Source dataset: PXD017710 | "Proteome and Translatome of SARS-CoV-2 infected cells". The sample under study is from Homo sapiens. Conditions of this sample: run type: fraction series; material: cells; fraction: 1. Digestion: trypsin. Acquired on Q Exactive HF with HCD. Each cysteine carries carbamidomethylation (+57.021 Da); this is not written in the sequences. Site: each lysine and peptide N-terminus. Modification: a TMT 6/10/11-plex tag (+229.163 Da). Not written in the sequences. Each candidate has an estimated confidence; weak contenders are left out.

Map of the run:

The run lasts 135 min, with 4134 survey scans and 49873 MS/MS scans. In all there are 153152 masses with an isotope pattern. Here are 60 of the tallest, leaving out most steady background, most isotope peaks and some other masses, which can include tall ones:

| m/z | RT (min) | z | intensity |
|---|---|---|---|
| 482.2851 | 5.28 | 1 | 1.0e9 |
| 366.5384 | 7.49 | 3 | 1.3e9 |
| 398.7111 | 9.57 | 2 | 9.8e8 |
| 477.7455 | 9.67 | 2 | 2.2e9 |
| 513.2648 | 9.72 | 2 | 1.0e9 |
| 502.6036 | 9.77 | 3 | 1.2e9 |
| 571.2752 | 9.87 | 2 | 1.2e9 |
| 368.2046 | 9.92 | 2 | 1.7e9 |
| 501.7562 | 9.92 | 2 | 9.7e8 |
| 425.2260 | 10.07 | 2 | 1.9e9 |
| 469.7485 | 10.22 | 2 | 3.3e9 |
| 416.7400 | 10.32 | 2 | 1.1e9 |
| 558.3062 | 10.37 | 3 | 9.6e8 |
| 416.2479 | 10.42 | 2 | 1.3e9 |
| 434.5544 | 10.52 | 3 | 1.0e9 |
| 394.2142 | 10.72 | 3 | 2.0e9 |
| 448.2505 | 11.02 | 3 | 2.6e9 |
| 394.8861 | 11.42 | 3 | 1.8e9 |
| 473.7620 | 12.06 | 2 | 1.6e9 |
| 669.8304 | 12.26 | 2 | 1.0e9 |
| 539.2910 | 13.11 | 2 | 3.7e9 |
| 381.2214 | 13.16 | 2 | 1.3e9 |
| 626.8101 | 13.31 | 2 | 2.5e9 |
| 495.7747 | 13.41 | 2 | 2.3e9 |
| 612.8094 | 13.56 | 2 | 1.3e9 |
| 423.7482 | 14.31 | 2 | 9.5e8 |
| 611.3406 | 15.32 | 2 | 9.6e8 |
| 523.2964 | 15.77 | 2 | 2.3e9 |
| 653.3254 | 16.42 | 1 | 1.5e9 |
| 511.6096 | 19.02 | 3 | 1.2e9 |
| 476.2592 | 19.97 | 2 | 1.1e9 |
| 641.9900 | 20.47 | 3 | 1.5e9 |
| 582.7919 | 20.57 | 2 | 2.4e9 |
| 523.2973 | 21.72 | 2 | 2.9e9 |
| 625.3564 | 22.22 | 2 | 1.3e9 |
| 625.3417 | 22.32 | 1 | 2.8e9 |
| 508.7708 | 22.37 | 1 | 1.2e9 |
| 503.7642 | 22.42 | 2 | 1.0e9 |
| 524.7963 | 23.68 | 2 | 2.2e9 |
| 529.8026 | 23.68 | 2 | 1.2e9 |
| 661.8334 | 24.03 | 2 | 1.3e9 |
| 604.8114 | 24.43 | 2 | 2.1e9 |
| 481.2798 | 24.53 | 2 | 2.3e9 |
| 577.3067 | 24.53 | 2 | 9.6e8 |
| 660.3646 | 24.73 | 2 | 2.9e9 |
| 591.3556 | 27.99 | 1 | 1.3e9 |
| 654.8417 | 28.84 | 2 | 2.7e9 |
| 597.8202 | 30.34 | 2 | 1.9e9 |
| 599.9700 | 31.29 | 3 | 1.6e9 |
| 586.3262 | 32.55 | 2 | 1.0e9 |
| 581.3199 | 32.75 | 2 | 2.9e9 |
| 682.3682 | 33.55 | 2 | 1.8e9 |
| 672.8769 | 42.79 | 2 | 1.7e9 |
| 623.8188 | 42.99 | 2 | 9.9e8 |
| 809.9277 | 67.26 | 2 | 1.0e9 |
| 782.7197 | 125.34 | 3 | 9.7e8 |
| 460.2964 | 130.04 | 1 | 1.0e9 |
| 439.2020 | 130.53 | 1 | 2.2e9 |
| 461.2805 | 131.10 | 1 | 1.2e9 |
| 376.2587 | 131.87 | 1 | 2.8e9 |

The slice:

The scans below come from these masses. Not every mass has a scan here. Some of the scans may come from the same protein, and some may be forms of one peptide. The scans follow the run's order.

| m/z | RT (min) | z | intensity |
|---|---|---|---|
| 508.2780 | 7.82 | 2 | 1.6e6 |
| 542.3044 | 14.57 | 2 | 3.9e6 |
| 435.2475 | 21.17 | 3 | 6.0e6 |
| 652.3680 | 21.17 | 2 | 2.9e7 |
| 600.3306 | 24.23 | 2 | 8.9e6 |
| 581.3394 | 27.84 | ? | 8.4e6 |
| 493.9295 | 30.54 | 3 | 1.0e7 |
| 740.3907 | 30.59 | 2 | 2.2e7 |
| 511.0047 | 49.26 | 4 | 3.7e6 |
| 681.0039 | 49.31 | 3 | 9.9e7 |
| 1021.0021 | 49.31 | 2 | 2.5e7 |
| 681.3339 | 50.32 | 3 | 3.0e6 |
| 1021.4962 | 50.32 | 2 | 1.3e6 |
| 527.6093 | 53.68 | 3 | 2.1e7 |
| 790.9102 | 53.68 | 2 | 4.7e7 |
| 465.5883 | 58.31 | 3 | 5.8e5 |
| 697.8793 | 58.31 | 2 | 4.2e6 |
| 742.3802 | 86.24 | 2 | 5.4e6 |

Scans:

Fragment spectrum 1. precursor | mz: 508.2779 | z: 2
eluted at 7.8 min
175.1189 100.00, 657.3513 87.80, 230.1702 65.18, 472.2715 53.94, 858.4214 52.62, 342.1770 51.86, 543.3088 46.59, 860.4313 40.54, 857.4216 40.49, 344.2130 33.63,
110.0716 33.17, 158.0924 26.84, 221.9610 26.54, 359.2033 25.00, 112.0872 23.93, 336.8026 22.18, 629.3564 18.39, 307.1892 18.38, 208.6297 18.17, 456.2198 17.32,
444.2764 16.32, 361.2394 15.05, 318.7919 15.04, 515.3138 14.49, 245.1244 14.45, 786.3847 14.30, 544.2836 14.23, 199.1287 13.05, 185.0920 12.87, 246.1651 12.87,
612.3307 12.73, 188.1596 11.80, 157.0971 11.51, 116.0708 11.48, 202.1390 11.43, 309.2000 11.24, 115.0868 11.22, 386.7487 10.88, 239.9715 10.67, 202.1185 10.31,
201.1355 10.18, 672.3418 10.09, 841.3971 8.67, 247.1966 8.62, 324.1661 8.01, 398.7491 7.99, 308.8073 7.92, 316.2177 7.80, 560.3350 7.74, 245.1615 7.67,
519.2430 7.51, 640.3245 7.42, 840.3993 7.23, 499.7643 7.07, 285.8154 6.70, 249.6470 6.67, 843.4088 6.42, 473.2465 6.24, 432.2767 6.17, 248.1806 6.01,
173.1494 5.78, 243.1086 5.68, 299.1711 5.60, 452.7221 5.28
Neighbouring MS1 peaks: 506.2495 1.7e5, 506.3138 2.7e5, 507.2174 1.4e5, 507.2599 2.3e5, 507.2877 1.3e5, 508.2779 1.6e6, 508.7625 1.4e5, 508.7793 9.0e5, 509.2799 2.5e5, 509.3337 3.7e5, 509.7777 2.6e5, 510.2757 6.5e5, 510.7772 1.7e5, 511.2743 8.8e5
Explained peaks: {"112.0872": "immonium R-NH3", "157.0971": "PS-CO internal", "158.0924": "y1-NH3", "175.1189": "y1", "185.0920": "PS internal", "230.1702": "whole tag", "245.1244": "y2-NH3", "316.2177": "a1", "342.1770": "y3-NH3", "344.2130": "b1", "359.2033": "y3", "444.2764": "a2", "456.2198": "y4-NH3", "472.2715": "b2", "473.2465": "y4", "499.7643": "prec-NH3++", "515.3138": "a3", "543.3088": "b3", "544.2836": "y5", "629.3564": "a4", "640.3245": "b4-NH3", "657.3513": "b4", "672.3418": "y6"}
Candidate peptides:
#1 NQANPSR [0.99]
Source protein: Disintegrin and metalloproteinase domain-containing protein 9 (ADAM9, Q13443)

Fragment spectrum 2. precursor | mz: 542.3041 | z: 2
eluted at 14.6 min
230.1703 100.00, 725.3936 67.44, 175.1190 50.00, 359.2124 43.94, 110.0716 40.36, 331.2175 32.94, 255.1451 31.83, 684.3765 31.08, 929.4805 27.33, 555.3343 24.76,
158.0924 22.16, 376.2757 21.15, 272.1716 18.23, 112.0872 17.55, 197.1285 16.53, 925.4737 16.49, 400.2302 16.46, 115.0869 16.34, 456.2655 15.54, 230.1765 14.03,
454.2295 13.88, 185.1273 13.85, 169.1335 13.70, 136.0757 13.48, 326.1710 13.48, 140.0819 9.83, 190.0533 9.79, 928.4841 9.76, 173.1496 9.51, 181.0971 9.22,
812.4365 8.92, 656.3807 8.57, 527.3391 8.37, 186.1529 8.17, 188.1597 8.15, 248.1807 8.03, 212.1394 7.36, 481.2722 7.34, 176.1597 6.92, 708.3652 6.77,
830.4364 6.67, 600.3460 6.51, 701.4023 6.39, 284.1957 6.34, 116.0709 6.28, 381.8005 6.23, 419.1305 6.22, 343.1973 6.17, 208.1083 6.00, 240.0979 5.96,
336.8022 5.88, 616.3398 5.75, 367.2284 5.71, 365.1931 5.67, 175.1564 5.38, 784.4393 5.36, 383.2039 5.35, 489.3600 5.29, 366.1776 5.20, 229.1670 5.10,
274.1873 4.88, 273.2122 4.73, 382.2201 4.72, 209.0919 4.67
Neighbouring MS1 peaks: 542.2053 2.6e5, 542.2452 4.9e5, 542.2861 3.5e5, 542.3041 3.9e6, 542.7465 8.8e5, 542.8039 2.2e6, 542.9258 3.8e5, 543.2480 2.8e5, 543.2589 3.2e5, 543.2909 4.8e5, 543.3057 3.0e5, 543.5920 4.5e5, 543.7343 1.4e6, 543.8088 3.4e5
Explained peaks: {"112.0872": "immonium R-NH3", "158.0924": "y1-NH3", "169.1335": "PV-CO internal", "175.1190": "y1", "197.1285": "PV internal", "230.1703": "whole tag", "255.1451": "y2-NH3", "272.1716": "y2", "326.1710": "PVE internal", "331.2175": "a1", "359.2124": "b1", "382.2201": "y3-H2O", "383.2039": "y3-NH3", "400.2302": "y3", "454.2295": "PVEQ internal", "456.2655": "b2", "527.3391": "a3", "555.3343": "b3", "656.3807": "a4", "684.3765": "b4", "708.3652": "y6-NH3", "725.3936": "y6", "784.4393": "a5", "812.4365": "b5"}
Candidate peptides:
#1 EPVEQPR [0.99]
Source protein: Msx2-interacting protein (SPEN, Q96T58)

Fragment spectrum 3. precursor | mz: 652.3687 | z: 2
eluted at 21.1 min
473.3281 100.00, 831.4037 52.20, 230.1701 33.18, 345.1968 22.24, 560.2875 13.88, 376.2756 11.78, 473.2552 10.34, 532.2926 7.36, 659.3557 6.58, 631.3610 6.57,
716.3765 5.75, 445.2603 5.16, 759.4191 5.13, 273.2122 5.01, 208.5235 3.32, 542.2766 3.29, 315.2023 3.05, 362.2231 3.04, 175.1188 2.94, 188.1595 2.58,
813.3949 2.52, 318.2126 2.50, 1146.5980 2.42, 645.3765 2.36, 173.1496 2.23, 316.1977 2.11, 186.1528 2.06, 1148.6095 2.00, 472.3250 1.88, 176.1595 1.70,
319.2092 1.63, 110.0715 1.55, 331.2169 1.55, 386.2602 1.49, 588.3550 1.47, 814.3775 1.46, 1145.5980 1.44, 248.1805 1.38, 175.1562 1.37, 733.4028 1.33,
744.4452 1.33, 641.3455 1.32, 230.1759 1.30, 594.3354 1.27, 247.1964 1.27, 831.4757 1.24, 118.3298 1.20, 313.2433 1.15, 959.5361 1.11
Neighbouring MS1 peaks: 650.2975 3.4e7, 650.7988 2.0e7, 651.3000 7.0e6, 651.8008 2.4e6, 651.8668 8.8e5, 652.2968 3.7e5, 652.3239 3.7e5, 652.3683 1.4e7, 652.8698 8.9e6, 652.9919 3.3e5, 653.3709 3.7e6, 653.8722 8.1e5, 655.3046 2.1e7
Explained peaks: {"230.1701": "whole tag", "345.1968": "b1", "376.2756": "y1", "445.2603": "a2", "473.2552": "b2", "473.3281": "y2", "532.2926": "a3", "542.2766": "b3-H2O", "560.2875": "b3", "588.3550": "y3", "631.3610": "a4", "641.3455": "b4-H2O", "645.3765": "y4", "659.3557": "b4", "716.3765": "b5", "744.4452": "y5", "813.3949": "b6-H2O", "814.3775": "b6-NH3", "831.4037": "b6", "831.4757": "y6", "959.5361": "y7"}
Candidate peptides:
#1 DQSVGDPK [0.99]
Source protein: Lysosome membrane protein 2 (SCARB2, Q14108)

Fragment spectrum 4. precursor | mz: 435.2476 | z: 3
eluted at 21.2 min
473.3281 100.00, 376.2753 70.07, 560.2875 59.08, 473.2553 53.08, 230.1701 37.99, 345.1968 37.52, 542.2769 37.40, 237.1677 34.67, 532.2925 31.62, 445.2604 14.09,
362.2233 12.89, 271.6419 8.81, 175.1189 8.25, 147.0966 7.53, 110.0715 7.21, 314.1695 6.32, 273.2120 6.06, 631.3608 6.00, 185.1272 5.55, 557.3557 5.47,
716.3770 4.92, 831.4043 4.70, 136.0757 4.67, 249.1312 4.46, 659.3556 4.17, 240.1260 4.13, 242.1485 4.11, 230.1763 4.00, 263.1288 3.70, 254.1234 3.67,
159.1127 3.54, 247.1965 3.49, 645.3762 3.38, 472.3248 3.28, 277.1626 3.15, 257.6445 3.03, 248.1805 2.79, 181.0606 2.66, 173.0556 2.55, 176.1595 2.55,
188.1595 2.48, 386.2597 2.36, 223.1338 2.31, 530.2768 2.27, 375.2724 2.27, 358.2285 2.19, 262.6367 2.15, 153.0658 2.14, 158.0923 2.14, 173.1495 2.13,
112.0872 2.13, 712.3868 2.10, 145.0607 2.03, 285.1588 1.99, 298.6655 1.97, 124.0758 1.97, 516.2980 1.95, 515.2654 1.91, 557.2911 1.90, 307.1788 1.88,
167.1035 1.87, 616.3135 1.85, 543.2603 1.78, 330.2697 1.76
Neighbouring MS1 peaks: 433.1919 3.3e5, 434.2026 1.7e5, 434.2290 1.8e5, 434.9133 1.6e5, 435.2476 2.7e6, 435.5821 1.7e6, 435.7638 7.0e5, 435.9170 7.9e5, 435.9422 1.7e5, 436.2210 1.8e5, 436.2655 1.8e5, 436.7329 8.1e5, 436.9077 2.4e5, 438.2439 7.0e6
The same neutral mass as scan 3, in a different charge state and at about the same time. Shared peaks include that scan's b2, b3, b4, b5, b6, y1, y2 and y4.
Explained peaks: {"145.0607": "GD-CO internal", "173.0556": "GD internal", "230.1701": "whole tag", "237.1677": "y2++", "345.1968": "b1", "376.2753": "y1", "445.2604": "a2", "473.2553": "b2", "473.3281": "y2", "532.2925": "a3", "542.2769": "b3-H2O", "543.2603": "b3-NH3", "560.2875": "b3", "631.3608": "a4", "645.3762": "y4", "659.3556": "b4", "716.3770": "b5", "831.4043": "b6"}
Candidate peptides:
#1 DQSVGDPK [0.99]
Source protein: Lysosome membrane protein 2 (SCARB2, Q14108)

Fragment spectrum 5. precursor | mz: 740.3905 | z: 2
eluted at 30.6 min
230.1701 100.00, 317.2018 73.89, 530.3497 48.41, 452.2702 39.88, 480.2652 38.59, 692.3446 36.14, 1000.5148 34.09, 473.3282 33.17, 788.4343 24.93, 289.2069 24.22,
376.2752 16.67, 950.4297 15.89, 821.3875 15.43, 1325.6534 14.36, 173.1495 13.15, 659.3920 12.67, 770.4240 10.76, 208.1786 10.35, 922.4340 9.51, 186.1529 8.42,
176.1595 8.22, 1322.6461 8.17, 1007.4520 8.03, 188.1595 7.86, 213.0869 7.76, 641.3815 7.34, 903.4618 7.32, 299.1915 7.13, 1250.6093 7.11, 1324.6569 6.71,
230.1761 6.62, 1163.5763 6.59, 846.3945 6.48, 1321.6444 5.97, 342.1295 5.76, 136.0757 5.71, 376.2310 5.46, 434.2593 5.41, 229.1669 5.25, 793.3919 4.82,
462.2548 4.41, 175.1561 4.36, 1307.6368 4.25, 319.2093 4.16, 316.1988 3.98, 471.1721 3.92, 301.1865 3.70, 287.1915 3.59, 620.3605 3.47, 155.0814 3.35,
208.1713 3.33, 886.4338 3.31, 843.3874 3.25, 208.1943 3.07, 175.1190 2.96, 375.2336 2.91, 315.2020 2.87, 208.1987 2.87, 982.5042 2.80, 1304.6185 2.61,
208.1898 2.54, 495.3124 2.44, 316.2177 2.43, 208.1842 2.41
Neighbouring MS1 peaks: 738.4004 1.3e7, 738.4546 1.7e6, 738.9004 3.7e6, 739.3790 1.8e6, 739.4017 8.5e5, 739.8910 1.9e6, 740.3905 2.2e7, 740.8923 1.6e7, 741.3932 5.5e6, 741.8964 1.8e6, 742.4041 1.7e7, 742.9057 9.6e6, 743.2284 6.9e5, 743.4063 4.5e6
Explained peaks: {"136.0757": "immonium Y", "155.0814": "GP internal", "213.0869": "PD internal", "230.1701": "whole tag", "289.2069": "a1", "317.2018": "b1", "342.1295": "PDE internal", "376.2752": "y1", "452.2702": "a2", "462.2548": "b2-H2O", "471.1721": "PDEE internal", "473.3282": "y2", "480.2652": "b2", "530.3497": "y3", "641.3815": "y4-H2O", "659.3920": "y4", "692.3446": "b4", "770.4240": "y5-H2O", "788.4343": "y5", "793.3919": "a5", "821.3875": "b5", "886.4338": "y6-NH3", "903.4618": "y6", "922.4340": "a6", "950.4297": "b6", "982.5042": "y7-H2O", "1000.5148": "y7", "1007.4520": "b7", "1163.5763": "y8"}
Candidate peptides:
#1 SYPDEEGPK [0.99]
Source protein: Procollagen galactosyltransferase 1 (COLGALT1, Q8NBJ5)

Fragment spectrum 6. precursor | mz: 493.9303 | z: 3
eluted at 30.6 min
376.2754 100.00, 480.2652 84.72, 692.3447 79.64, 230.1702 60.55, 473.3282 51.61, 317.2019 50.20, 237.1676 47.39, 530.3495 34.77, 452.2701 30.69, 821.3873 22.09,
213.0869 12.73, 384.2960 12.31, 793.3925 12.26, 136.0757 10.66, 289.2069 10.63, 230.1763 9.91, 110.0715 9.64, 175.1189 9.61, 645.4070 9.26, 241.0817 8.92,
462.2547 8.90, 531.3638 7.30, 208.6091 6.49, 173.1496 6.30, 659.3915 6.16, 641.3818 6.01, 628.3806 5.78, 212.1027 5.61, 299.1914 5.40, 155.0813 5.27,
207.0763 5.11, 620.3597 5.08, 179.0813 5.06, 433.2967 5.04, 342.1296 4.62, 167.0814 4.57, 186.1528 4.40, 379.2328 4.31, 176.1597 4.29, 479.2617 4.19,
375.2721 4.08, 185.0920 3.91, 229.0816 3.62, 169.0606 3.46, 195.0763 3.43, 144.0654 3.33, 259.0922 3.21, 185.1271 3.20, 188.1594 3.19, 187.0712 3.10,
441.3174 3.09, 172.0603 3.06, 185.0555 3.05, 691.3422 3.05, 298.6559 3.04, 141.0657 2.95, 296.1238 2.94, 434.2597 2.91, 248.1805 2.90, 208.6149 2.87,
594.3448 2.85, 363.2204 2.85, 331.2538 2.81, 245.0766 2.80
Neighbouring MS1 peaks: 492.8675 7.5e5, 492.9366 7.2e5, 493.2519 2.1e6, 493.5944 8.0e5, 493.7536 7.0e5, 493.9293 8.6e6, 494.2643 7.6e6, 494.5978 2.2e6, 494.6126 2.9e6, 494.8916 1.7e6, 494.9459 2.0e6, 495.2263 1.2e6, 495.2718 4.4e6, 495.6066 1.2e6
Same neutral mass as scan 5, in a different charge state and at about the same time. Shared peaks include that scan's b1, b2, b4, b5, y1, y2, y3 and y4.
Explained peaks: {"136.0757": "immonium Y", "155.0813": "GP internal", "169.0606": "EG-H2O internal", "185.0920": "PD-CO internal", "187.0712": "EG internal", "213.0869": "PD internal", "230.1702": "whole tag", "237.1676": "y2++", "241.0817": "EE-H2O internal", "245.0766": "DE internal", "259.0922": "EE internal", "289.2069": "a1", "317.2019": "b1", "342.1296": "PDE internal", "376.2754": "y1", "452.2701": "a2", "462.2547": "b2-H2O", "473.3282": "y2", "480.2652": "b2", "530.3495": "y3", "641.3818": "y4-H2O", "659.3915": "y4", "692.3447": "b4", "793.3925": "a5", "821.3873": "b5"}
Candidate peptides:
#1 SYPDEEGPK [0.99]
Source protein: Procollagen galactosyltransferase 1 (COLGALT1, Q8NBJ5)

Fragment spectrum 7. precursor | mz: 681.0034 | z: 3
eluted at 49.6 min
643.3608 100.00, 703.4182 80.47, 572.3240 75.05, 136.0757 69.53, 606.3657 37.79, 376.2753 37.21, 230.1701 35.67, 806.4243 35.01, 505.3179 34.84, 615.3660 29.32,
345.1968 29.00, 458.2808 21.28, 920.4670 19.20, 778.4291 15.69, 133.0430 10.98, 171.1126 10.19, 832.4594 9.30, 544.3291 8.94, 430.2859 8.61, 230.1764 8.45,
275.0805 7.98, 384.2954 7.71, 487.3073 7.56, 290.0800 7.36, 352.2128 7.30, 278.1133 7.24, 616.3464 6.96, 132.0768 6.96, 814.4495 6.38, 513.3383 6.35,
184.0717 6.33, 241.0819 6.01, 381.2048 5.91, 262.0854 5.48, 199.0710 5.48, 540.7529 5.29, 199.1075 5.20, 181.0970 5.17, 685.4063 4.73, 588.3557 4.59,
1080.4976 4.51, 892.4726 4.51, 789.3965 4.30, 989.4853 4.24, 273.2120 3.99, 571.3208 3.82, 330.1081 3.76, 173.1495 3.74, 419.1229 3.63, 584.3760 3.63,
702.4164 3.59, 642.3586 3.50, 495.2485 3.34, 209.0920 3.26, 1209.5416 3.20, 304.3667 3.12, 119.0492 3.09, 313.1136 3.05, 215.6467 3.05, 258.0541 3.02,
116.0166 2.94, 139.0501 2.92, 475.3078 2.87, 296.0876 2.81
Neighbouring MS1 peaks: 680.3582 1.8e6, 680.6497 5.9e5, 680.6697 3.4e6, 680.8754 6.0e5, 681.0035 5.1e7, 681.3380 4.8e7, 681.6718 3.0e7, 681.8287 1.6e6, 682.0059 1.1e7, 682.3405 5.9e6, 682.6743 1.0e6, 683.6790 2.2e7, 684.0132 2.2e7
Explained peaks: {"133.0430": "immonium C(cam)", "136.0757": "immonium Y", "171.1126": "PT-CO internal", "181.0970": "PT-H2O internal", "199.1075": "PT internal", "230.1701": "whole tag", "262.0854": "CE-CO internal", "275.0805": "NC internal", "278.1133": "YN internal", "290.0800": "CE internal", "345.1968": "b1", "352.2128": "y4++", "376.2753": "y1", "419.1229": "CEE internal", "430.2859": "a2", "458.2808": "b2", "487.3073": "y2-H2O", "505.3179": "y2", "544.3291": "a3", "572.3240": "b3", "588.3557": "y3-H2O", "606.3657": "y3", "615.3660": "a4", "643.3608": "b4", "685.4063": "y4-H2O", "703.4182": "y4", "778.4291": "a5", "789.3965": "b5-NH3", "806.4243": "b5", "814.4495": "y5-H2O", "832.4594": "y5", "892.4726": "a6", "920.4670": "b6", "1080.4976": "b7", "1209.5416": "b8"}
Candidate peptides:
#1 DINAYNCEEPTEK [0.99]
Source protein: Peroxiredoxin-6 (PRDX6, P30041)

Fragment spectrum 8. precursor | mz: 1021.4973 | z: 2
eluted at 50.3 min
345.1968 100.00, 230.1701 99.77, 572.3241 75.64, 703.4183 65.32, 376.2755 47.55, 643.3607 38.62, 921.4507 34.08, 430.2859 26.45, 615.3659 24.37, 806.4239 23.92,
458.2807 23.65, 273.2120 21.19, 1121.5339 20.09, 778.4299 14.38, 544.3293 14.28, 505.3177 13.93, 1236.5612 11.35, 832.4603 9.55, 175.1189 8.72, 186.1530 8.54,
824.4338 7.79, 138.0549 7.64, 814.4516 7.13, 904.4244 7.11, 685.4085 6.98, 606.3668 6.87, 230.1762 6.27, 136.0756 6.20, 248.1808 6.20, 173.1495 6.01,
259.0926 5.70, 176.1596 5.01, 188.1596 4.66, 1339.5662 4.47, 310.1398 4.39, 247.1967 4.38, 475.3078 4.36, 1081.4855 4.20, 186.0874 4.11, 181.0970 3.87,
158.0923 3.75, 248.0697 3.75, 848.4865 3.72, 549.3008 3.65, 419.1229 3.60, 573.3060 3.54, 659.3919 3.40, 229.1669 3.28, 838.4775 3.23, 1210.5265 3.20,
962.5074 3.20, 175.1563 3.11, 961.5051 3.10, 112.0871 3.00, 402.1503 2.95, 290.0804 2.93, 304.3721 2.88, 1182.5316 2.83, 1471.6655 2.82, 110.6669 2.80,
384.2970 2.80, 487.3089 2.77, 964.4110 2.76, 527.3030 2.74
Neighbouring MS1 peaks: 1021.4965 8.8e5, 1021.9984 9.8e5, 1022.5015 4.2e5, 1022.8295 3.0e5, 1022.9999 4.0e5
Against scan 7, this peptide measures about 0.99 Da heavier. The peaks in common include scan 7's b3, b4, b5, y1, y2, y3, y4 and y5. Moved by the same mass: scan 7's b6 to 921.4507, b7 to 1081.4855, b8 to 1210.5265.
Explained peaks: {"136.0756": "immonium Y", "158.0923": "NA-CO internal", "186.0874": "NA internal", "230.1701": "whole tag", "259.0926": "EE internal", "290.0804": "CE internal", "345.1968": "b1", "376.2755": "y1", "419.1229": "CEE internal", "430.2859": "a2", "458.2807": "b2", "487.3089": "y2-H2O", "505.3177": "y2", "544.3293": "a3", "572.3241": "b3", "606.3668": "y3", "615.3659": "a4", "643.3607": "b4", "685.4085": "y4-H2O", "703.4183": "y4", "778.4299": "a5", "806.4239": "b5", "814.4516": "y5-H2O", "832.4603": "y5", "904.4244": "b6-NH3", "921.4507": "b6", "961.5051": "y6", "962.5074": "y6 isotope", "1081.4855": "b7", "1121.5339": "y7", "1182.5316": "a8", "1210.5265": "b8", "1236.5612": "y8", "1339.5662": "b9"}
Candidate peptides:
#1 DINAYN[+0.9840]CEEPTEK [0.99]
Source protein: Peroxiredoxin-6 (PRDX6, P30041)

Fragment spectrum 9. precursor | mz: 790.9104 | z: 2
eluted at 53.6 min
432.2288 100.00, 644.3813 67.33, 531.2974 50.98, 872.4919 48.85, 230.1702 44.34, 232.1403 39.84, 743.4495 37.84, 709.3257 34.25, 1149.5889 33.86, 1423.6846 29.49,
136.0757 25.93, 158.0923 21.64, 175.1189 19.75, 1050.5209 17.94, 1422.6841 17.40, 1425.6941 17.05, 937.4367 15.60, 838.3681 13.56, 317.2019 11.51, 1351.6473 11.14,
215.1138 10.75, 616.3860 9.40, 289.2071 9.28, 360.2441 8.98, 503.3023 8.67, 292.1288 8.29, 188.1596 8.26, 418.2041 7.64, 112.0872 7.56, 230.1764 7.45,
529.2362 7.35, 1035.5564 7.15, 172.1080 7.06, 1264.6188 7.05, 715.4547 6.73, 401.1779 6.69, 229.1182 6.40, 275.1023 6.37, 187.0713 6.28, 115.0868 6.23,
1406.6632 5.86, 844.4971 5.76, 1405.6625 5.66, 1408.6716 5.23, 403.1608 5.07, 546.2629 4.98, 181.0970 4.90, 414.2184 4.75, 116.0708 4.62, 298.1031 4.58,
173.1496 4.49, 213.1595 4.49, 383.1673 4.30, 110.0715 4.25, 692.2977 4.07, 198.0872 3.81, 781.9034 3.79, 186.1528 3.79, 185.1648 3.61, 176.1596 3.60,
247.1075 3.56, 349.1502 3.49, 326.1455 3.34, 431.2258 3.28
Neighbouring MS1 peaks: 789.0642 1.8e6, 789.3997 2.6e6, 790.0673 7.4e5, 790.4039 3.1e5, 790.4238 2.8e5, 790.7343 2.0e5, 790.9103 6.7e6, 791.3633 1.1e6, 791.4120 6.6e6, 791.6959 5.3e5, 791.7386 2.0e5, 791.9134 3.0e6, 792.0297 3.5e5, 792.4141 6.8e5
Explained peaks: {"112.0872": "immonium R-NH3", "136.0757": "immonium Y", "158.0923": "y1-NH3", "175.1189": "y1", "185.1648": "VL-CO internal", "187.0713": "GE internal", "213.1595": "VL internal", "215.1138": "y2-NH3", "229.1182": "VE internal", "230.1702": "whole tag", "232.1403": "y2", "289.2071": "a1", "292.1288": "YQ internal", "317.2019": "b1", "349.1502": "YQG internal", "401.1779": "y4-NH3", "414.2184": "b2-H2O", "418.2041": "y4", "432.2288": "b2", "503.3023": "a3", "529.2362": "y5-NH3", "531.2974": "b3", "546.2629": "y5", "616.3860": "a4", "644.3813": "b4", "692.2977": "y6-NH3", "709.3257": "y6", "715.4547": "a5", "743.4495": "b5", "781.9034": "prec-H2O++", "838.3681": "y7", "844.4971": "a6", "872.4919": "b6", "937.4367": "y8", "1035.5564": "b7", "1050.5209": "y9", "1149.5889": "y10", "1264.6188": "y11"}
Candidate peptides:
#1 SDVLVEYQGEGR [0.99]
Source protein: N-acetylglucosamine-6-sulfatase (GNS, P15586)

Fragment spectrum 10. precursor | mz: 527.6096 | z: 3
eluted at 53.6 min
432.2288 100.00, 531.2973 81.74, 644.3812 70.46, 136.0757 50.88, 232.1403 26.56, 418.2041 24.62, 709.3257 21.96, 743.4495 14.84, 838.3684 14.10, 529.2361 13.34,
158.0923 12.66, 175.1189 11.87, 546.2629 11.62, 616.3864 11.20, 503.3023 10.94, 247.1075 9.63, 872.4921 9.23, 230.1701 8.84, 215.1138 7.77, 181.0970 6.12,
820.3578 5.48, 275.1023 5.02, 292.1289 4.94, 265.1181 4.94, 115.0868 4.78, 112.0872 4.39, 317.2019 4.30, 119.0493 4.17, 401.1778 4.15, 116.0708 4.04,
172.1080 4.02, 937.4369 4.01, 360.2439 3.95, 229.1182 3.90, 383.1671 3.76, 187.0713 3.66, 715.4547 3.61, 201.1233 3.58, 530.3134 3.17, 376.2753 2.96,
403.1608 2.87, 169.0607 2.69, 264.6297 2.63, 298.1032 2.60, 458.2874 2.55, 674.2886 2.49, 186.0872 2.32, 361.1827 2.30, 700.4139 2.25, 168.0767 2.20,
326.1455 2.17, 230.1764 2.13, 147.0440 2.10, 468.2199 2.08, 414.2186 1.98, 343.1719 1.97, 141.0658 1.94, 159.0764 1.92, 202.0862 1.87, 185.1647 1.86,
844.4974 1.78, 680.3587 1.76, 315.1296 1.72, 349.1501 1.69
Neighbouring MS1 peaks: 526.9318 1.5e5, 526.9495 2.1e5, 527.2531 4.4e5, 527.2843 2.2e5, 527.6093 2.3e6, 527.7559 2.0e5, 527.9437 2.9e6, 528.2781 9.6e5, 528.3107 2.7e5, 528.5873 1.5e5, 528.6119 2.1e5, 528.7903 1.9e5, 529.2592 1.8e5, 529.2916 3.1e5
The same neutral mass as scan 9, in a different charge state and at about the same time. Shared peaks include that scan's b6, y1, y2, y4, y5, y6, y7 and y8.
Explained peaks: {"112.0872": "immonium R-NH3", "136.0757": "immonium Y", "158.0923": "y1-NH3", "159.0764": "GE-CO internal", "169.0607": "GE-H2O internal", "175.1189": "y1", "181.0970": "y3++", "186.0872": "QG internal", "187.0713": "GE internal", "201.1233": "VE-CO internal", "215.1138": "y2-NH3", "229.1182": "VE internal", "230.1701": "whole tag", "232.1403": "y2", "264.6297": "y5-H2O++", "265.1181": "y5-NH3++", "292.1289": "YQ internal", "315.1296": "QGE internal", "317.2019": "b1", "343.1719": "y3-H2O", "349.1501": "YQG internal", "361.1827": "y3", "401.1778": "y4-NH3", "414.2186": "b2-H2O", "418.2041": "y4", "432.2288": "b2", "503.3023": "a3", "529.2361": "y5-NH3", "531.2973": "b3", "546.2629": "y5", "616.3864": "a4", "644.3812": "b4", "709.3257": "y6", "715.4547": "a5", "743.4495": "b5", "820.3578": "y7-H2O", "838.3684": "y7", "844.4974": "a6", "872.4921": "b6", "937.4369": "y8"}
Candidate peptides:
#1 SDVLVEYQGEGR [0.99]
Source protein: N-acetylglucosamine-6-sulfatase (GNS, P15586)

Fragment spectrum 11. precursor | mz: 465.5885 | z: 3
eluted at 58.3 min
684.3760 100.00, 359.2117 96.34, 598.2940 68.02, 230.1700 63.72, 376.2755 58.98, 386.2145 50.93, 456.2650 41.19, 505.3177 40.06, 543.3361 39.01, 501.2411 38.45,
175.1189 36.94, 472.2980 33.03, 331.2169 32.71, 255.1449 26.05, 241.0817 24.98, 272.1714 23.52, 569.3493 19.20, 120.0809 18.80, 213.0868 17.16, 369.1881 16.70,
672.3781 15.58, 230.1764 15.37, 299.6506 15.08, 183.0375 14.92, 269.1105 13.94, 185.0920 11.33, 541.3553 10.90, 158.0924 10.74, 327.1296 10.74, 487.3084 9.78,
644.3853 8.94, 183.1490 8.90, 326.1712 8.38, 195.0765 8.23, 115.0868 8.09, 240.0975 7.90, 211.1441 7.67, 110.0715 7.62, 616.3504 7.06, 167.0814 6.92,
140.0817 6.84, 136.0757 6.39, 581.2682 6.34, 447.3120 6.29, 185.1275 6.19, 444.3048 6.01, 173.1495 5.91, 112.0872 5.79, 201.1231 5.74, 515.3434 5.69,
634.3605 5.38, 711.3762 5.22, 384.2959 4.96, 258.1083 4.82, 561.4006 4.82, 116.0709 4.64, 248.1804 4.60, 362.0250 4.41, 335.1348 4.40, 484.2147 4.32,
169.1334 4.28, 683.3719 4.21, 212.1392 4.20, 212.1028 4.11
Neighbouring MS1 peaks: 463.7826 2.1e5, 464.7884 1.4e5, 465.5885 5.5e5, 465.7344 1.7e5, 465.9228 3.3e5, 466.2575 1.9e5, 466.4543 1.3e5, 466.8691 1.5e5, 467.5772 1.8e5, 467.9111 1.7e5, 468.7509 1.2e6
Explained peaks: {"112.0872": "immonium R-NH3", "158.0924": "y1-NH3", "175.1189": "y1", "183.1490": "PL-CO internal", "185.0920": "PD-CO internal", "211.1441": "PL internal", "212.1028": "NP internal", "213.0868": "PD internal", "230.1700": "whole tag", "255.1449": "y2-NH3", "272.1714": "y2", "299.6506": "y5++", "326.1712": "PLD internal", "327.1296": "PDN internal", "331.2169": "a1", "359.2117": "b1", "369.1881": "y3-NH3", "386.2145": "y3", "456.2650": "b2", "484.2147": "y4-NH3", "501.2411": "y4", "541.3553": "a3", "569.3493": "b3", "581.2682": "y5-NH3", "598.2940": "y5", "684.3760": "b4", "711.3762": "y6"}
Candidate peptides:
#1 EPLDLPDNPR [0.99]
Source protein: Charged multivesicular body protein 7 (CHMP7, Q8WUX9)

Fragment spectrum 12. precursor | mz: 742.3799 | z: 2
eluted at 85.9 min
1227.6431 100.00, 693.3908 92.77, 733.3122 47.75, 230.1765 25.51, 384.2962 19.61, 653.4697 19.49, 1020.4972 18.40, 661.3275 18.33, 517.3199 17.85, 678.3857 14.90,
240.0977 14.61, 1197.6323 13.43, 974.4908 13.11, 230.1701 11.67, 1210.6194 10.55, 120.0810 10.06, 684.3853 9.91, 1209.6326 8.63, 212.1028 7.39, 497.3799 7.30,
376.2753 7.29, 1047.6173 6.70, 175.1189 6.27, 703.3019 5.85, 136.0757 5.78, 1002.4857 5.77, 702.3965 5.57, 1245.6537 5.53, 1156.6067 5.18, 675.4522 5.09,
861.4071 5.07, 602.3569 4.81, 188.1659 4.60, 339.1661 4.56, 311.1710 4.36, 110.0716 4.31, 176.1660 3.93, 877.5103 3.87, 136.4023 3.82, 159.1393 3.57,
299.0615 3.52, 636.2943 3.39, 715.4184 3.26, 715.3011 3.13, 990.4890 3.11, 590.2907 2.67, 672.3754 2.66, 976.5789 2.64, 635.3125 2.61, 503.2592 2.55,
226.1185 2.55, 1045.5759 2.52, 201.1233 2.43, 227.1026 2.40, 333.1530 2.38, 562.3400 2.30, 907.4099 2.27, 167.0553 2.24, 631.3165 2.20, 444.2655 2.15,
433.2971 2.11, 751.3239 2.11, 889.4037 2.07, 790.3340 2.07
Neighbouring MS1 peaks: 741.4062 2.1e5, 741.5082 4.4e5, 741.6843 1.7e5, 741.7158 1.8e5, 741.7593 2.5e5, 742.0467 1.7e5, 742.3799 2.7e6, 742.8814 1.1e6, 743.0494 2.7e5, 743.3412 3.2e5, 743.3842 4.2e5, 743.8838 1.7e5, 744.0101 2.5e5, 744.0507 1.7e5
Explained peaks: no ion series assigned
Candidate peptides: no reliable match

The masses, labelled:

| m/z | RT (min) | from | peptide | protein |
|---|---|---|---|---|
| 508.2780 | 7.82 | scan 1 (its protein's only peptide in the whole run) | NQANPSR | ADAM9 (rests on one peptide) |
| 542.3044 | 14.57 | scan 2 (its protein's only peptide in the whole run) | EPVEQPR | SPEN (rests on one peptide) |
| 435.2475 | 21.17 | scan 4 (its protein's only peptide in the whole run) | DQSVGDPK | SCARB2 (rests on one peptide) |
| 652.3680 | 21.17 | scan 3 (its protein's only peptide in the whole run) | DQSVGDPK | SCARB2 (rests on one peptide) |
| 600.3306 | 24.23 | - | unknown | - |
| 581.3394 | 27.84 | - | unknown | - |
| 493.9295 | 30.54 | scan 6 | SYPDEEGPK | COLGALT1 |
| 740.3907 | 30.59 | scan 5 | SYPDEEGPK | COLGALT1 |
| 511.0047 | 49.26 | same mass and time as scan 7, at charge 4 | DINAYNCEEPTEK | PRDX6 |
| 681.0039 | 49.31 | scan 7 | DINAYNCEEPTEK | PRDX6 |
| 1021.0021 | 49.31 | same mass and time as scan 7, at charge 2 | DINAYNCEEPTEK | PRDX6 |
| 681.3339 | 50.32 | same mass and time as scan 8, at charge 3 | DINAYN[+0.9840]CEEPTEK | PRDX6 |
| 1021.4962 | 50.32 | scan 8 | DINAYN[+0.9840]CEEPTEK | PRDX6 |
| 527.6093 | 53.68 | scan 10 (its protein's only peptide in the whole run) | SDVLVEYQGEGR | GNS (rests on one peptide) |
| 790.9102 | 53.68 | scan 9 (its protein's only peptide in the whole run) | SDVLVEYQGEGR | GNS (rests on one peptide) |
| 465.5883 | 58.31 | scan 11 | EPLDLPDNPR | CHMP7 |
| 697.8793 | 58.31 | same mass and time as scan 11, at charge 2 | EPLDLPDNPR | CHMP7 |
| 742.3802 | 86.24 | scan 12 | unknown | - |